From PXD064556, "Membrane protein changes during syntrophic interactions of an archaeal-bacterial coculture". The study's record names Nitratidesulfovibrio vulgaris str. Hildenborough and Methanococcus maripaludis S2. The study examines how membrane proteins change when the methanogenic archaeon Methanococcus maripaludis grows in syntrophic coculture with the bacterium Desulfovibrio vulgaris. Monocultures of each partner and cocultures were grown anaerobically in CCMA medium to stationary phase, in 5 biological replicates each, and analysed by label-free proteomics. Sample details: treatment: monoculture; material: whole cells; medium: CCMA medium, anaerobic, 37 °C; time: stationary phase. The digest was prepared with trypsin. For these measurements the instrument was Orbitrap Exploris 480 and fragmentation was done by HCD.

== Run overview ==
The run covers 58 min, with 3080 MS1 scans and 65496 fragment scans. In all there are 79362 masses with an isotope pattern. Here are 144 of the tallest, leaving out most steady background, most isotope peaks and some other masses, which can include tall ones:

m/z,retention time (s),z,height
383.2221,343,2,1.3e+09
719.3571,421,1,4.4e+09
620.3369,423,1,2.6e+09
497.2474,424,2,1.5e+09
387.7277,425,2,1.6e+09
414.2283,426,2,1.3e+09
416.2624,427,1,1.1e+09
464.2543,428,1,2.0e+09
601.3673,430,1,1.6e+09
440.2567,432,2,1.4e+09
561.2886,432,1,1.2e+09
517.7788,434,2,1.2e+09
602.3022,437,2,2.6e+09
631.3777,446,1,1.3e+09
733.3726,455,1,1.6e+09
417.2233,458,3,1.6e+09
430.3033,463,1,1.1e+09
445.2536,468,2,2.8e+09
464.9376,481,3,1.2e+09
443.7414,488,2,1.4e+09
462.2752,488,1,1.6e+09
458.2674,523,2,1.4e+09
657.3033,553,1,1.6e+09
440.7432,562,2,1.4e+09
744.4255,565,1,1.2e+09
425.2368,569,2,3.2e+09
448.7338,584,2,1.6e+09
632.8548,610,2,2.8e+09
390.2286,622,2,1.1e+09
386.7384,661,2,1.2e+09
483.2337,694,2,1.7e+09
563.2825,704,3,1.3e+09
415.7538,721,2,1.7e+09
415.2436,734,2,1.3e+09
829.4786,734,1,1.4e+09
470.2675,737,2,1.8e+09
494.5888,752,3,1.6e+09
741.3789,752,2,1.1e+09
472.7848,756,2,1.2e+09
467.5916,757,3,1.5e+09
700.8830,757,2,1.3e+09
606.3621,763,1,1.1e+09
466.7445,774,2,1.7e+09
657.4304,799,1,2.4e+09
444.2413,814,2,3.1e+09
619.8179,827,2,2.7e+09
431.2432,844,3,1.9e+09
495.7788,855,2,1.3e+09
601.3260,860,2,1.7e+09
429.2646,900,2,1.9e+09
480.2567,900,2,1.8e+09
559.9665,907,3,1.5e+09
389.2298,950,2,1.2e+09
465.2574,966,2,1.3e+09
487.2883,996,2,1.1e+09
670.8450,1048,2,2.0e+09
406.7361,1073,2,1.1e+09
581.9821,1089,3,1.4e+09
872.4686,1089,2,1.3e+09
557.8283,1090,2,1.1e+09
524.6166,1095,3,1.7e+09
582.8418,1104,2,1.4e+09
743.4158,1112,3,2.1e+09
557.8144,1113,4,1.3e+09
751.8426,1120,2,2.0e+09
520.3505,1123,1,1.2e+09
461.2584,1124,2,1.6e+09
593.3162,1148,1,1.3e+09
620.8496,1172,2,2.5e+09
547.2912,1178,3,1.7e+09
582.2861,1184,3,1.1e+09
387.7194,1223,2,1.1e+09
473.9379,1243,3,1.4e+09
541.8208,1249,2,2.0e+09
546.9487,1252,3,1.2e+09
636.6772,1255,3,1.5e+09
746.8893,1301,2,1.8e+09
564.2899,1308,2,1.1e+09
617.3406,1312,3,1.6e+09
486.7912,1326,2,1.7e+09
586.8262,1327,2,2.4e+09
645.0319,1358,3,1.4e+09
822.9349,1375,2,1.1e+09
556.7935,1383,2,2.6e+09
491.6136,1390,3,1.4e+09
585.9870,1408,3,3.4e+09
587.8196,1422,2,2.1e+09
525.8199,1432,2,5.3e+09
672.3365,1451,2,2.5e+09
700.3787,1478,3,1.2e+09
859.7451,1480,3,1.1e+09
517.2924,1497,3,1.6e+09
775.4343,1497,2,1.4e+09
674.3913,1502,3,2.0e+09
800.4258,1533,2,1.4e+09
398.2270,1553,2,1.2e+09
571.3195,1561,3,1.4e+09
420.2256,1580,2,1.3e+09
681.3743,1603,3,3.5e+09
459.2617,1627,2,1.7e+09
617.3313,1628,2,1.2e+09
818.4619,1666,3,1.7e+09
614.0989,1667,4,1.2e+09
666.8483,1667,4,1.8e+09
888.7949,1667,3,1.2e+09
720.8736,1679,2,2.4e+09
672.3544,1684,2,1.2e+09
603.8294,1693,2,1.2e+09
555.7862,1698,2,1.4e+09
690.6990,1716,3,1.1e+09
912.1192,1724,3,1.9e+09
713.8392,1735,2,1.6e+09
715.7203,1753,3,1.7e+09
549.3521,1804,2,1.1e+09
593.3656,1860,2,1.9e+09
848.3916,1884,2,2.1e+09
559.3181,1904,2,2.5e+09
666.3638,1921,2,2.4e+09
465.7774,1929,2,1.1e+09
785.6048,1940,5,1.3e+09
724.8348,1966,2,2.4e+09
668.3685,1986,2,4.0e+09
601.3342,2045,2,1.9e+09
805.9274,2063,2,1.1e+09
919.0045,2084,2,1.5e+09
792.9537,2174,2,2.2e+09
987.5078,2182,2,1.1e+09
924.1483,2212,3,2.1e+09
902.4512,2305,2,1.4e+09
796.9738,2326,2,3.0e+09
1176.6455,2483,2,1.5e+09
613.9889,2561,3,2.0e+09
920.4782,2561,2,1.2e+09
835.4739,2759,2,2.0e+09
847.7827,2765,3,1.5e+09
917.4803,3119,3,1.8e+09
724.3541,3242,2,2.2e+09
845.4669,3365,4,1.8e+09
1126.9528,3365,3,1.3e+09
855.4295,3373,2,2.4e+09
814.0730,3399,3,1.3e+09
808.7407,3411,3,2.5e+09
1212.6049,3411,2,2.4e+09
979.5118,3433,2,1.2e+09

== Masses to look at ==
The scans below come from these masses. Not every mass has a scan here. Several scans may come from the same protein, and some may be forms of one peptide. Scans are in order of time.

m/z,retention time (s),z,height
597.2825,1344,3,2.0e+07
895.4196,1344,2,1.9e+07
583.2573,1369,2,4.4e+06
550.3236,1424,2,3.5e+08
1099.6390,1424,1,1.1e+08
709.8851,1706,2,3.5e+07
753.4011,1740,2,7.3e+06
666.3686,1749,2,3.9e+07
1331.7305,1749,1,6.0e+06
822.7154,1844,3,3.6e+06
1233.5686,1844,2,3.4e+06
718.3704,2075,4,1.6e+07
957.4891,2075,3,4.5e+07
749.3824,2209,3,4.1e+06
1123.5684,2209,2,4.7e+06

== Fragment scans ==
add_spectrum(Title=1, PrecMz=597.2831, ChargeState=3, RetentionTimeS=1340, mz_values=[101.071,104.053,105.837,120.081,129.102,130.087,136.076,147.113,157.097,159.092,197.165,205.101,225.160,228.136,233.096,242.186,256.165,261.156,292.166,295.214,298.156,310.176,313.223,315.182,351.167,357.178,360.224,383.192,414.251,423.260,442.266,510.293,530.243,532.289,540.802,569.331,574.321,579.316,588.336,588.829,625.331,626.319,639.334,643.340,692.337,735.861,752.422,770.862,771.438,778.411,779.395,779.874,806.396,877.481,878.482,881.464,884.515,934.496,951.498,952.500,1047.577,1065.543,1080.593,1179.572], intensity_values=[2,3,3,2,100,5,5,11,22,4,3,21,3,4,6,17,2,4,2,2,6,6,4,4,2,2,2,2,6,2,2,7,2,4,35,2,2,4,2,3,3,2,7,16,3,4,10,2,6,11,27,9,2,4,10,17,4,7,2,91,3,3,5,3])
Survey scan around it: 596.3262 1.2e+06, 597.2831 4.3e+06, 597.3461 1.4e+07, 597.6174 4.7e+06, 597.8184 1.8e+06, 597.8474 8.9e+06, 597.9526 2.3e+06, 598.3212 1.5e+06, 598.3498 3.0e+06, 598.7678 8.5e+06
Likeliest peptide: TMSSGFNMYKPADVNK (99%)
Annotation:
immonium M	104.053
immonium F	120.081
y1-H2O	129.102
y1-NH3	130.087
immonium Y	136.076
y1	147.113
a2	205.101
b2	233.096
y2	261.156
y3	360.224
y6-H2O	625.331
y6-NH3	626.319
y6	643.340
y12^2+	692.337
y13^2+	735.861
y14-NH3^2+	770.862
y7	771.438
y8	934.496
y9	1065.543
y10	1179.572
Likely interfering peptide: LKAELESLYK (2+), giving b2 242.186, y2 310.176, b3 313.223, y3 423.260, b4 442.266, y4 510.293, y5 639.334, y6 752.422, y7 881.464, b8 884.515, y8 952.500, b9 1047.577, y9 1080.593

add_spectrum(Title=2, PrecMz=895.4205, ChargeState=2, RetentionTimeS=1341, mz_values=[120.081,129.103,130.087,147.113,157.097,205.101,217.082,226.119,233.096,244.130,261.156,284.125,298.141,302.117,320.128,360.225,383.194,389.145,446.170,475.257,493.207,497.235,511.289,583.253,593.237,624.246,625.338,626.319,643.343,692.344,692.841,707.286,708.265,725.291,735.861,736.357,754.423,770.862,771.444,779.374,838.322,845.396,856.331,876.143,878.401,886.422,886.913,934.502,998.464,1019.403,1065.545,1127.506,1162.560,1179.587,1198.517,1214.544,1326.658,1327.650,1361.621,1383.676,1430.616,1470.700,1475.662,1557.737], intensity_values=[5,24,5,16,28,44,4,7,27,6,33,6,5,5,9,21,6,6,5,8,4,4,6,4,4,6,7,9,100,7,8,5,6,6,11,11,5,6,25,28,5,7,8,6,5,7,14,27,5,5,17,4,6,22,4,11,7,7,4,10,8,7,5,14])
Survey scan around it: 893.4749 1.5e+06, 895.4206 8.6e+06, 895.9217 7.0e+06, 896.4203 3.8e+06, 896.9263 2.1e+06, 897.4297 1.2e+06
The same neutral mass as scan 1, at another charge and at about the same time. Shared peaks include that scan's y3, y6, y7, y8, y9, y10, y12^2+ and y13^2+.
Likeliest peptide: TMSSGFNMYKPADVNK (99%)
Annotation:
immonium F	120.081
y1-H2O	129.103
y1-NH3	130.087
y1	147.113
a2	205.101
b2	233.096
y2-NH3	244.130
y2	261.156
PAD internal	284.125
b3-H2O	302.117
b3	320.128
y3	360.225
PADV internal	383.194
b4-H2O	389.145
b5-H2O	446.170
y4	475.257
PADVN internal	497.235
b6-H2O	593.237
y6-H2O	625.338
y6-NH3	626.319
y6	643.343
y12^2+	692.344
y12^2+ M+1	692.841
b7-H2O	707.286
b7-NH3	708.265
b7	725.291
y13^2+	735.861
y13^2+ M+1	736.357
y7-NH3	754.423
y14-NH3^2+	770.862
y7	771.444
y14^2+	779.374
b8-H2O	838.322
b8	856.331
prec-H2O^2+	886.422
prec-NH3^2+	886.913
y8	934.502
b9	1019.403
y9	1065.545
y10-NH3	1162.560
y10	1179.587
y11	1326.658
y11 M+1	1327.650
y12	1383.676
b13	1430.616
y13	1470.700
y14	1557.737

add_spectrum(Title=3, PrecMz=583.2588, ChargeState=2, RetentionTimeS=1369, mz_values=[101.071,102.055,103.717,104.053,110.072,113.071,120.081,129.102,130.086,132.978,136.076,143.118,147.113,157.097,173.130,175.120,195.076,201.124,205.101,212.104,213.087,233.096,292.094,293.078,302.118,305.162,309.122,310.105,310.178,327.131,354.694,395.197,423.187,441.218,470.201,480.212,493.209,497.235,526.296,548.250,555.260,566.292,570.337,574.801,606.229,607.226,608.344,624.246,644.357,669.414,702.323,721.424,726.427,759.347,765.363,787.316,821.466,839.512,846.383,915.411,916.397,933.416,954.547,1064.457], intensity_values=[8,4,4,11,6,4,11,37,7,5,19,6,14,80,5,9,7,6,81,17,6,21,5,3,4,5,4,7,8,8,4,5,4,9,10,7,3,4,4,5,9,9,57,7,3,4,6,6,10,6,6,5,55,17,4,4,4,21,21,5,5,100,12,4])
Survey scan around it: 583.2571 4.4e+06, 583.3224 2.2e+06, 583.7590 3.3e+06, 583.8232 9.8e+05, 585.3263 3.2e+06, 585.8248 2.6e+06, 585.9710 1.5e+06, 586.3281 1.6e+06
Against scan 2, this peptide measures about 624.32 Da lighter. The peaks in common include that scan's b2 and y1. Moved by the same mass: that scan's y8 to 310.178 (y2 here), y9 to 441.218 (y3 here), y10 to 555.260 (y4 here), y11 to 702.323 (y5 here), y12 to 759.347 (y6 here).
Likeliest peptide: TMSSGFNMYK (99%)
Annotation:
immonium M	104.053
immonium F	120.081
y1-H2O	129.102
y1-NH3	130.086
immonium Y	136.076
y1	147.113
a2	205.101
b2	233.096
b3-H2O	302.118
y2	310.178
y3	441.218
y4	555.260
y5	702.323
y6	759.347
y7	846.383
y8-H2O	915.411
y8-NH3	916.397
y8	933.416
y9	1064.457

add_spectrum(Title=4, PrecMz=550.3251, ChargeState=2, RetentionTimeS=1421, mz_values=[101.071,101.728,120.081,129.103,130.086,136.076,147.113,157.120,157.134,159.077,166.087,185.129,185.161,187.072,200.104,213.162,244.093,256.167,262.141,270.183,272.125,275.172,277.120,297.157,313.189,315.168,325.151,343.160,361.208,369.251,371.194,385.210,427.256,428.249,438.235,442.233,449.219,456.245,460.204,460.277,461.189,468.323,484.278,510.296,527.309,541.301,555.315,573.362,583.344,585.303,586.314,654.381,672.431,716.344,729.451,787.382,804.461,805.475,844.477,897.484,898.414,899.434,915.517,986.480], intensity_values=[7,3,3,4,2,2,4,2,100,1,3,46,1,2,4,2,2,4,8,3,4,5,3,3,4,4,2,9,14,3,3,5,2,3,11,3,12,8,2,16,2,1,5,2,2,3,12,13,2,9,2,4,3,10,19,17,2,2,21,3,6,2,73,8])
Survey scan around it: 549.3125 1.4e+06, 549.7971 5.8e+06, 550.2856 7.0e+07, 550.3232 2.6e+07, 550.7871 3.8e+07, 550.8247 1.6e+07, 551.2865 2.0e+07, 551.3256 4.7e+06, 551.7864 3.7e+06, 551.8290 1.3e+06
Likeliest peptide: AIADGVIVVDK (99%)
Annotation:
y1-H2O	129.103
y1-NH3	130.086
y1	147.113
a2	157.134
AD-CO internal	159.077
b2	185.129
AD internal	187.072
VI internal	213.162
ADG internal	244.093
b3	256.167
y2	262.141
GVI internal	270.183
DGV internal	272.125
ADGV internal	343.160
y3	361.208
GVIV internal	369.251
b4	371.194
DGVI internal	385.210
IVVD internal	427.256
y4	460.277
y5	573.362
y6	672.431
y7	729.451
y8	844.477
y9	915.517

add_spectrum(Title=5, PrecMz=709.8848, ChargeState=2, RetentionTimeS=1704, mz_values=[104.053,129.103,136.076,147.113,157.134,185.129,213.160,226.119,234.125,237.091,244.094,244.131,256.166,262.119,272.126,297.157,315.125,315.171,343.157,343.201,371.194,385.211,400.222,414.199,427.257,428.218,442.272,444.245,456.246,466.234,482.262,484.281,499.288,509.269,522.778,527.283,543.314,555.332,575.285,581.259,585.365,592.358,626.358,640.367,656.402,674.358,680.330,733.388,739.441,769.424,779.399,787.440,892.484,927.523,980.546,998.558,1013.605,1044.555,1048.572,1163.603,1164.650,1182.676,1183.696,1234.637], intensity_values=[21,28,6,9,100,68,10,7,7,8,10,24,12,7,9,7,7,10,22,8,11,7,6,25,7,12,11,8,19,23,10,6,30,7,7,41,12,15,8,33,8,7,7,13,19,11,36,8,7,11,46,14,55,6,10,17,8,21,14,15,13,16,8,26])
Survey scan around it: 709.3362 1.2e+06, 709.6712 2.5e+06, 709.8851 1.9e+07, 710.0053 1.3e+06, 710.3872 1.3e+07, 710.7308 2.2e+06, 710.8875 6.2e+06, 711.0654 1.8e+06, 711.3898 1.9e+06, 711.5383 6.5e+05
Relative to scan 4, the neutral mass is about 319.12 Da heavier. The peaks in common include scan 4's b2, b3 and b4. Moved by the same mass: that scan's y1 to 466.234 (y4 here), y2 to 581.259 (y5 here), y3 to 680.330 (y6 here), y4 to 779.399 (y7 here), y5 to 892.484 (y8 here).
Likeliest peptide: AIADGVIVVDKTMS (99%)
Annotation:
immonium M	104.053
a2	157.134
b2	185.129
VI internal	213.160
y2	237.091
ADG internal	244.094
DK internal	244.131
b3	256.166
DGV internal	272.126
a4	343.201
b4	371.194
DGVI internal	385.211
a5	400.222
IVVD internal	427.257
b5	428.218
VDKT internal	444.245
y4	466.234
a6	499.288
b6-H2O	509.269
b6	527.283
y5	581.259
b7	640.367
y13^2+	674.358
y6	680.330
b8	739.441
y7	779.399
y8	892.484
y10	1048.572
y11	1163.603
b12	1182.676
y12	1234.637

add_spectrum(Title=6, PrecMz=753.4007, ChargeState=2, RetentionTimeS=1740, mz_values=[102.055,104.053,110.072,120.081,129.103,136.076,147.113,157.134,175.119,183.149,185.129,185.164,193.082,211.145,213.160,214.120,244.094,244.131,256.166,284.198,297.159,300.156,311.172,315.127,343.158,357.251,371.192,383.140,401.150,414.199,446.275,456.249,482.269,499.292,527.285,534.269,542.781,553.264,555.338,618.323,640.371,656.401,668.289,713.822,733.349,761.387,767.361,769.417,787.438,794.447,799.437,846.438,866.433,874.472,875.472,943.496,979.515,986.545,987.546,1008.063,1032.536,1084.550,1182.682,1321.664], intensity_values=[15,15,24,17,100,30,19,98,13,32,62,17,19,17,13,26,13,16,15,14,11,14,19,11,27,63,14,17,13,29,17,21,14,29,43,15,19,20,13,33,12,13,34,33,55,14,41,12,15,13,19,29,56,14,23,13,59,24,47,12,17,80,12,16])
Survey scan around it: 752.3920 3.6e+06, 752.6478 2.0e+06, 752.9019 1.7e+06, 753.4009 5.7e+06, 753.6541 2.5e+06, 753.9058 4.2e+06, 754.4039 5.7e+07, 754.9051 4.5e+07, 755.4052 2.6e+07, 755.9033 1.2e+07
Against scan 5, the neutral mass is about 87.03 Da heavier. Recurring here: scan 5's b2, b3, b4, b6, b7 and b12. Shifted by that mass: scan 5's y4 to 553.264 (y5 here), y5 to 668.289 (y6 here), y6 to 767.361 (y7 here), y7 to 866.433 (y8 here), y8 to 979.515 (y9 here).
Likeliest peptide: AIADGVIVVDKTMSS (99%)
Annotation:
immonium M	104.053
a2	157.134
b2	185.129
y2	193.082
ADG internal	244.094
b3	256.166
IAD internal	300.156
b4	371.192
a6	499.292
b6	527.285
y5	553.264
b7	640.371
y6	668.289
y7	767.361
y8	866.433
y9	979.515
b12	1182.682
y13	1321.664

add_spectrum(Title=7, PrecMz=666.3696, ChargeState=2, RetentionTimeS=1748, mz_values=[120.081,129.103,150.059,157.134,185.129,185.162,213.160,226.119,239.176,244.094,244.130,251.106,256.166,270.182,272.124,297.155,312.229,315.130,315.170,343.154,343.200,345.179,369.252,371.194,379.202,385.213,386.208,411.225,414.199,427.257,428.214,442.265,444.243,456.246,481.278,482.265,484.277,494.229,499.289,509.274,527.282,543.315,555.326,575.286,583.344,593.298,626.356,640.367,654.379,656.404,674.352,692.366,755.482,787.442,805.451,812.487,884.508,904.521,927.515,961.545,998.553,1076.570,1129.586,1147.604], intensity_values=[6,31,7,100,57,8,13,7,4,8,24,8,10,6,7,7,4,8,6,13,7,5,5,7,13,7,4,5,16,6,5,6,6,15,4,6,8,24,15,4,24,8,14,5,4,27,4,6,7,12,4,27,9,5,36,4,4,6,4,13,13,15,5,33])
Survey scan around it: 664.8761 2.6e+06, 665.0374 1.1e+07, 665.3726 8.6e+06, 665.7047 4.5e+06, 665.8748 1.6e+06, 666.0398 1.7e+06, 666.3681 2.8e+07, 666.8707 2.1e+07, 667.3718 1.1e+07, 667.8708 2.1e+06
Relative to scan 5, this peptide measures about 87.03 Da lighter. The peaks in common include that scan's b2, b3, b4, b5, b6 and b7. Moved by the same mass: that scan's y2 to 150.059 (y1 here), y4 to 379.202 (y3 here), y5 to 494.229 (y4 here), y6 to 593.298 (y5 here), y7 to 692.366 (y6 here).
Likeliest peptide: AIADGVIVVDKTM (99%)
Annotation:
y1	150.059
a2	157.134
b2	185.129
VI internal	213.160
ADG internal	244.094
DK internal	244.130
y2	251.106
b3	256.166
GVI internal	270.182
DGV internal	272.124
VIV internal	312.229
a4	343.200
DKT internal	345.179
GVIV internal	369.252
b4	371.194
y3	379.202
IVVD internal	427.257
b5	428.214
VVDK internal	442.265
VDKT internal	444.243
y9^2+	481.278
y4	494.229
a6	499.289
b6-H2O	509.274
b6	527.282
y5-H2O	575.286
y5	593.298
b7	640.367
y6-H2O	674.352
y6	692.366
y7-H2O	787.442
y7	805.451
y8	904.521
y9	961.545
y10	1076.570
y11-H2O	1129.586
y11	1147.604

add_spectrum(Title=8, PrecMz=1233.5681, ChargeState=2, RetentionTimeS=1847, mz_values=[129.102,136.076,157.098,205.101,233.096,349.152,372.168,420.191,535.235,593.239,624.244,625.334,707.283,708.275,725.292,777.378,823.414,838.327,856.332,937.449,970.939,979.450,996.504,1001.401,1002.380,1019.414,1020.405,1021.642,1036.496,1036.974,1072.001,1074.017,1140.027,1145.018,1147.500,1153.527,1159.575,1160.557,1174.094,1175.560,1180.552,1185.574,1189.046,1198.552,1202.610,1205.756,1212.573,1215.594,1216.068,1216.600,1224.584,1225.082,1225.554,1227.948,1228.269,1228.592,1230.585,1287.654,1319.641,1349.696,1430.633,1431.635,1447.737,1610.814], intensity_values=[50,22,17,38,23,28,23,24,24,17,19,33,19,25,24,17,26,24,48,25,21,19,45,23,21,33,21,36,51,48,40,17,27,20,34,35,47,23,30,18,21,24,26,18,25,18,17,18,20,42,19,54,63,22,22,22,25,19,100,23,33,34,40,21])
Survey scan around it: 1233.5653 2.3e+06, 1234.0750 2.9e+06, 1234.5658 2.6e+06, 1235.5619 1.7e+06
Relative to scan 1, this peptide measures about 676.29 Da heavier. The peaks in common include that scan's b2. Shifted by that mass: that scan's y1 to 823.414 (y7 here), y2 to 937.449 (y8 here), y6 to 1319.641 (y12 here), y7 to 1447.737 (y13 here), y8 to 1610.814 (y14 here).
Likeliest peptide: TMSSGFNMYKPADVNKWNAYAA (99%)
Annotation:
immonium Y	136.076
a2	205.101
b2	233.096
NAY internal	349.152
WNA internal	372.168
NAYA internal	420.191
WNAY internal	535.235
b6-H2O	593.239
PADVNK internal	625.334
b7-H2O	707.283
b7-NH3	708.275
b7	725.292
y7	823.414
b8-H2O	838.327
b8	856.332
y8	937.449
b17-NH3^2+	970.939
b17^2+	979.450
b9-H2O	1001.401
b9-NH3	1002.380
b9	1019.414
b19^2+	1072.001
y19^2+	1074.017
b20-NH3^2+	1145.018
b10	1147.500
b20^2+	1153.527
b21^2+	1189.046
y12	1319.641
b13	1430.633
b13 M+1	1431.635
y13	1447.737
y14	1610.814

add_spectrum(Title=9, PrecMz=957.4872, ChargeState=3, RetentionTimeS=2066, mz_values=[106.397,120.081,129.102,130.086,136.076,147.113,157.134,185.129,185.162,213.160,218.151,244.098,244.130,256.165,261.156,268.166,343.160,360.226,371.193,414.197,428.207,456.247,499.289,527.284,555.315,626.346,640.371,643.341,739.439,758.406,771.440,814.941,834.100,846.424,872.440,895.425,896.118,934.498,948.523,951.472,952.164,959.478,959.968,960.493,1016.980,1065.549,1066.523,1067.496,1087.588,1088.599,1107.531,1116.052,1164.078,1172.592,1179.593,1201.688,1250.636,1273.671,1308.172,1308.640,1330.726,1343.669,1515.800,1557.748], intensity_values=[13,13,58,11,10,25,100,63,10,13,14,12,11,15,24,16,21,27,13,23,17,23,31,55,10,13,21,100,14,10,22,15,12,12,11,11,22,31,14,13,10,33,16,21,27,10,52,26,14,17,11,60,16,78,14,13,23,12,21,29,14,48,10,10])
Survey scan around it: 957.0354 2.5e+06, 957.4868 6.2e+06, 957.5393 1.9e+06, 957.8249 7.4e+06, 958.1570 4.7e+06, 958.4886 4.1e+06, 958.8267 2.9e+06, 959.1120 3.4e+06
Against scan 1, this peptide measures about 1080.61 Da heavier. Recurring here: scan 1's y1, y2, y3, y6, y7, y8, y9 and y10.
Likeliest peptide: AIADGVIVVDKTMSSGFNMYKPADVNK (99%)
Annotation:
immonium F	120.081
y1-H2O	129.102
y1-NH3	130.086
immonium Y	136.076
y1	147.113
a2	157.134
b2	185.129
VI internal	213.160
y2-NH3	244.130
b3	256.165
y2	261.156
ADGV internal	343.160
y3	360.226
b4	371.193
b5	428.207
a6	499.289
b6	527.284
b7	640.371
y6	643.341
b8	739.439
y7	771.440
y24^3+	872.440
y16^2+	895.425
y25^3+	896.118
y8	934.498
prec-H2O^3+	951.472
y17^2+	959.478
b19-H2O^2+	959.968
y18^2+	1016.980
y9	1065.549
y19^2+	1066.523
y20-NH3^2+	1107.531
y20^2+	1116.052
y21-NH3^2+	1164.078
y21^2+	1172.592
y10	1179.593
y23^2+	1250.636
y11-H2O	1308.640
y25^2+	1343.669
y14	1557.748

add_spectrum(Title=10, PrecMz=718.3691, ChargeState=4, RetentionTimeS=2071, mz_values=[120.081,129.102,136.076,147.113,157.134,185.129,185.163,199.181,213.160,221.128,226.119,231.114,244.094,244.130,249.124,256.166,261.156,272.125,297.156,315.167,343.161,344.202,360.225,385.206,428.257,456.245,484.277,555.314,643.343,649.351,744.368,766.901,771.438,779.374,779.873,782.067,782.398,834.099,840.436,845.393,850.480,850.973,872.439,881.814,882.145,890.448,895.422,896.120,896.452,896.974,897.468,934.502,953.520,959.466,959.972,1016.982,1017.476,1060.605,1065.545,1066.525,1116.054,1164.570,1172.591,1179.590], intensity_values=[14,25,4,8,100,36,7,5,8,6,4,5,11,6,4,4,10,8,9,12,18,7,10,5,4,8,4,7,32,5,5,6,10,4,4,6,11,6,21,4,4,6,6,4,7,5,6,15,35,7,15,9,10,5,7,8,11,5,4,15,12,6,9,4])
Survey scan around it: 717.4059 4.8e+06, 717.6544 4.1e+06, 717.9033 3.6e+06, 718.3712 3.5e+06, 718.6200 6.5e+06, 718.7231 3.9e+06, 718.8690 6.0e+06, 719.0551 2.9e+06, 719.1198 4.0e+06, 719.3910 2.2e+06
The same neutral mass as scan 9, at another charge and at about the same time. Shared peaks include that scan's y10, y16^2+, y17^2+, y18^2+, y20^2+, y21^2+, y24^3+ and y25^3+.
Likeliest peptide: AIADGVIVVDKTMSSGFNMYKPADVNK (99%)
Annotation:
immonium F	120.081
y1-H2O	129.102
immonium Y	136.076
y1	147.113
a2	157.134
b2	185.129
VI internal	213.160
ADG internal	244.094
y2-NH3	244.130
b3	256.166
y2	261.156
DGV internal	272.125
ADGV internal	343.161
y3	360.225
DGVI internal	385.206
y6	643.343
y20^3+	744.368
y7	771.438
y14^2+	779.374
y14^2+ M+1	779.873
y21^3+	782.067
y21^3+ M+1	782.398
y23^3+	834.099
y24^3+	872.439
y16^2+	895.422
y25^3+	896.120
y25^3+ M+1	896.452
y8	934.502
y17^2+	959.466
b19-H2O^2+	959.972
y18^2+	1016.982
y18^2+ M+1	1017.476
y9	1065.545
y20^2+	1116.054
y21^2+	1172.591
y10	1179.590

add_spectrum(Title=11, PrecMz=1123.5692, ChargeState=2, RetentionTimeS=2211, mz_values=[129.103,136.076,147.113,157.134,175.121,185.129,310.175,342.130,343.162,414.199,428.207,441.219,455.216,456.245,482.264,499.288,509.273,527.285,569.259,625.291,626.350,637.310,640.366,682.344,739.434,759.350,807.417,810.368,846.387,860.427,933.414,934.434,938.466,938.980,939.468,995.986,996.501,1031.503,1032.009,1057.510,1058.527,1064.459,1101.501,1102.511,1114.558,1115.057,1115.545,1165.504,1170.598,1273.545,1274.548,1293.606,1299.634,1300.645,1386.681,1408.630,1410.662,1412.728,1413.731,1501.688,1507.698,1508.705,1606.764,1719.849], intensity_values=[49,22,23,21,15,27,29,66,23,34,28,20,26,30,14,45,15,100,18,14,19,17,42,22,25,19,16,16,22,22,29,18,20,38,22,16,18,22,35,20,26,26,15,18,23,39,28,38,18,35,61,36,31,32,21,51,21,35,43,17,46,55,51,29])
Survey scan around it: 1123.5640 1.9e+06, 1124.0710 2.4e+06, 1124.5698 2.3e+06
Relative to scan 9, this peptide measures about 624.32 Da lighter. Shared peaks include that scan's b2, b5, b6, b7, b8 and y1. Moved by the same mass, divided by the ion's charge: that scan's y8 to 310.175 (y2 here), y14 to 933.414 (y8 here), y21^2+ to 860.427 (y15^2+ here), y23^2+ to 938.466 (y17^2+ here), y25^2+ to 1031.503 (y19^2+ here).
Likeliest peptide: AIADGVIVVDKTMSSGFNMYK (99%)
Annotation:
y1-H2O	129.103
immonium Y	136.076
y1	147.113
a2	157.134
b2	185.129
y2	310.175
ADGV internal	343.162
b5	428.207
y3	441.219
a6	499.288
b6-H2O	509.273
b6	527.285
b7	640.366
b8	739.434
y6	759.350
y7	846.387
y15^2+	860.427
y8	933.414
y17^2+	938.466
y18^2+	995.986
y19^2+	1031.503
y19^2+ M+1	1032.009
y9	1064.459
prec-H2O^2+	1114.558
prec-NH3^2+	1115.057
y10	1165.504
y11	1293.606
y12	1408.630
y13	1507.698
y13 M+1	1508.705
y14	1606.764
y15	1719.849

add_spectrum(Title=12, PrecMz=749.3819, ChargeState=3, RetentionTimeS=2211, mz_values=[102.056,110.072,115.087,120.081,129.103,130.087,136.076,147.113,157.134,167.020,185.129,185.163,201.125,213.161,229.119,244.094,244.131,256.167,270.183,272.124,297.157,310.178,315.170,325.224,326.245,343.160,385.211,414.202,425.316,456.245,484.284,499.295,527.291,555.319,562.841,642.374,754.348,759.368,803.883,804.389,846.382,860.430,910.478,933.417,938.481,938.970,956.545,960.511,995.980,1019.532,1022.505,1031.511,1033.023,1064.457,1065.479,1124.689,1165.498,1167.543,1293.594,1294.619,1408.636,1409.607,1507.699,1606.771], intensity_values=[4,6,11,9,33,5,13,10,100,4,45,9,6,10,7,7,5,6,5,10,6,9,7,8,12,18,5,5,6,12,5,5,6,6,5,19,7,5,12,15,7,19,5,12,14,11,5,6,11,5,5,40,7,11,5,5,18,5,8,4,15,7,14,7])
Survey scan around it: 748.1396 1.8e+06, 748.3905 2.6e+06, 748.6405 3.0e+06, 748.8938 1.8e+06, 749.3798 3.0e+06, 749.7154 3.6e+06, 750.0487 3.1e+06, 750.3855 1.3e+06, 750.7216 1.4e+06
Same neutral mass as scan 11, in a different charge state and at about the same time. The peaks in common include scan 11's y11, y12, y13, y14, y15^2+, y17^2+, y18^2+ and y19^2+.
Likeliest peptide: AIADGVIVVDKTMSSGFNMYK (99%)
Annotation:
immonium F	120.081
y1-H2O	129.103
y1-NH3	130.087
immonium Y	136.076
y1	147.113
a2	157.134
b2	185.129
VI internal	213.161
ADG internal	244.094
DK internal	244.131
b3	256.167
GVI internal	270.183
DGV internal	272.124
y2	310.178
y5-NH3^2+	343.160
DGVI internal	385.211
b6	527.291
y13^2+	754.348
y14^2+	803.883
y14^2+ M+1	804.389
y7	846.382
y15^2+	860.430
y8	933.417
y17^2+	938.481
y18^2+	995.980
y19-H2O^2+	1022.505
y19^2+	1031.511
y9	1064.457
y10	1165.498
y11	1293.594
y12	1408.636
y13	1507.699
y14	1606.771

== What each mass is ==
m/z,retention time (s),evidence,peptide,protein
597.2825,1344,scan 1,TMSSGFNMYKPADVNK,mcrB
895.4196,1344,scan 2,TMSSGFNMYKPADVNK,mcrB
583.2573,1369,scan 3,TMSSGFNMYK,mcrB
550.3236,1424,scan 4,AIADGVIVVDK,mcrB
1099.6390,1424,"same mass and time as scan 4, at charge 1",AIADGVIVVDK,mcrB
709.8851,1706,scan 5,AIADGVIVVDKTMS,mcrB
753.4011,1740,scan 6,AIADGVIVVDKTMSS,mcrB
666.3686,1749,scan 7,AIADGVIVVDKTM,mcrB
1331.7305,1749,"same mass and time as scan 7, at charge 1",AIADGVIVVDKTM,mcrB
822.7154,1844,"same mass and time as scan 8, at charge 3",TMSSGFNMYKPADVNKWNAYAA,mcrB
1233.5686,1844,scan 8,TMSSGFNMYKPADVNKWNAYAA,mcrB
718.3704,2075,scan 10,AIADGVIVVDKTMSSGFNMYKPADVNK,mcrB
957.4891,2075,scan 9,AIADGVIVVDKTMSSGFNMYKPADVNK,mcrB
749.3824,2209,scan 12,AIADGVIVVDKTMSSGFNMYK,mcrB
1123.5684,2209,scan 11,AIADGVIVVDKTMSSGFNMYK,mcrB

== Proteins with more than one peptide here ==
- Scans 1, 2, 3, 4, 5, 6, 7, 8, 9, 10, 11 and 12: 9 peptides of Methyl-coenzyme M reductase subunit beta (mcrB, Q6LWZ9). These scans cover residues 275-307 of its 443 residues.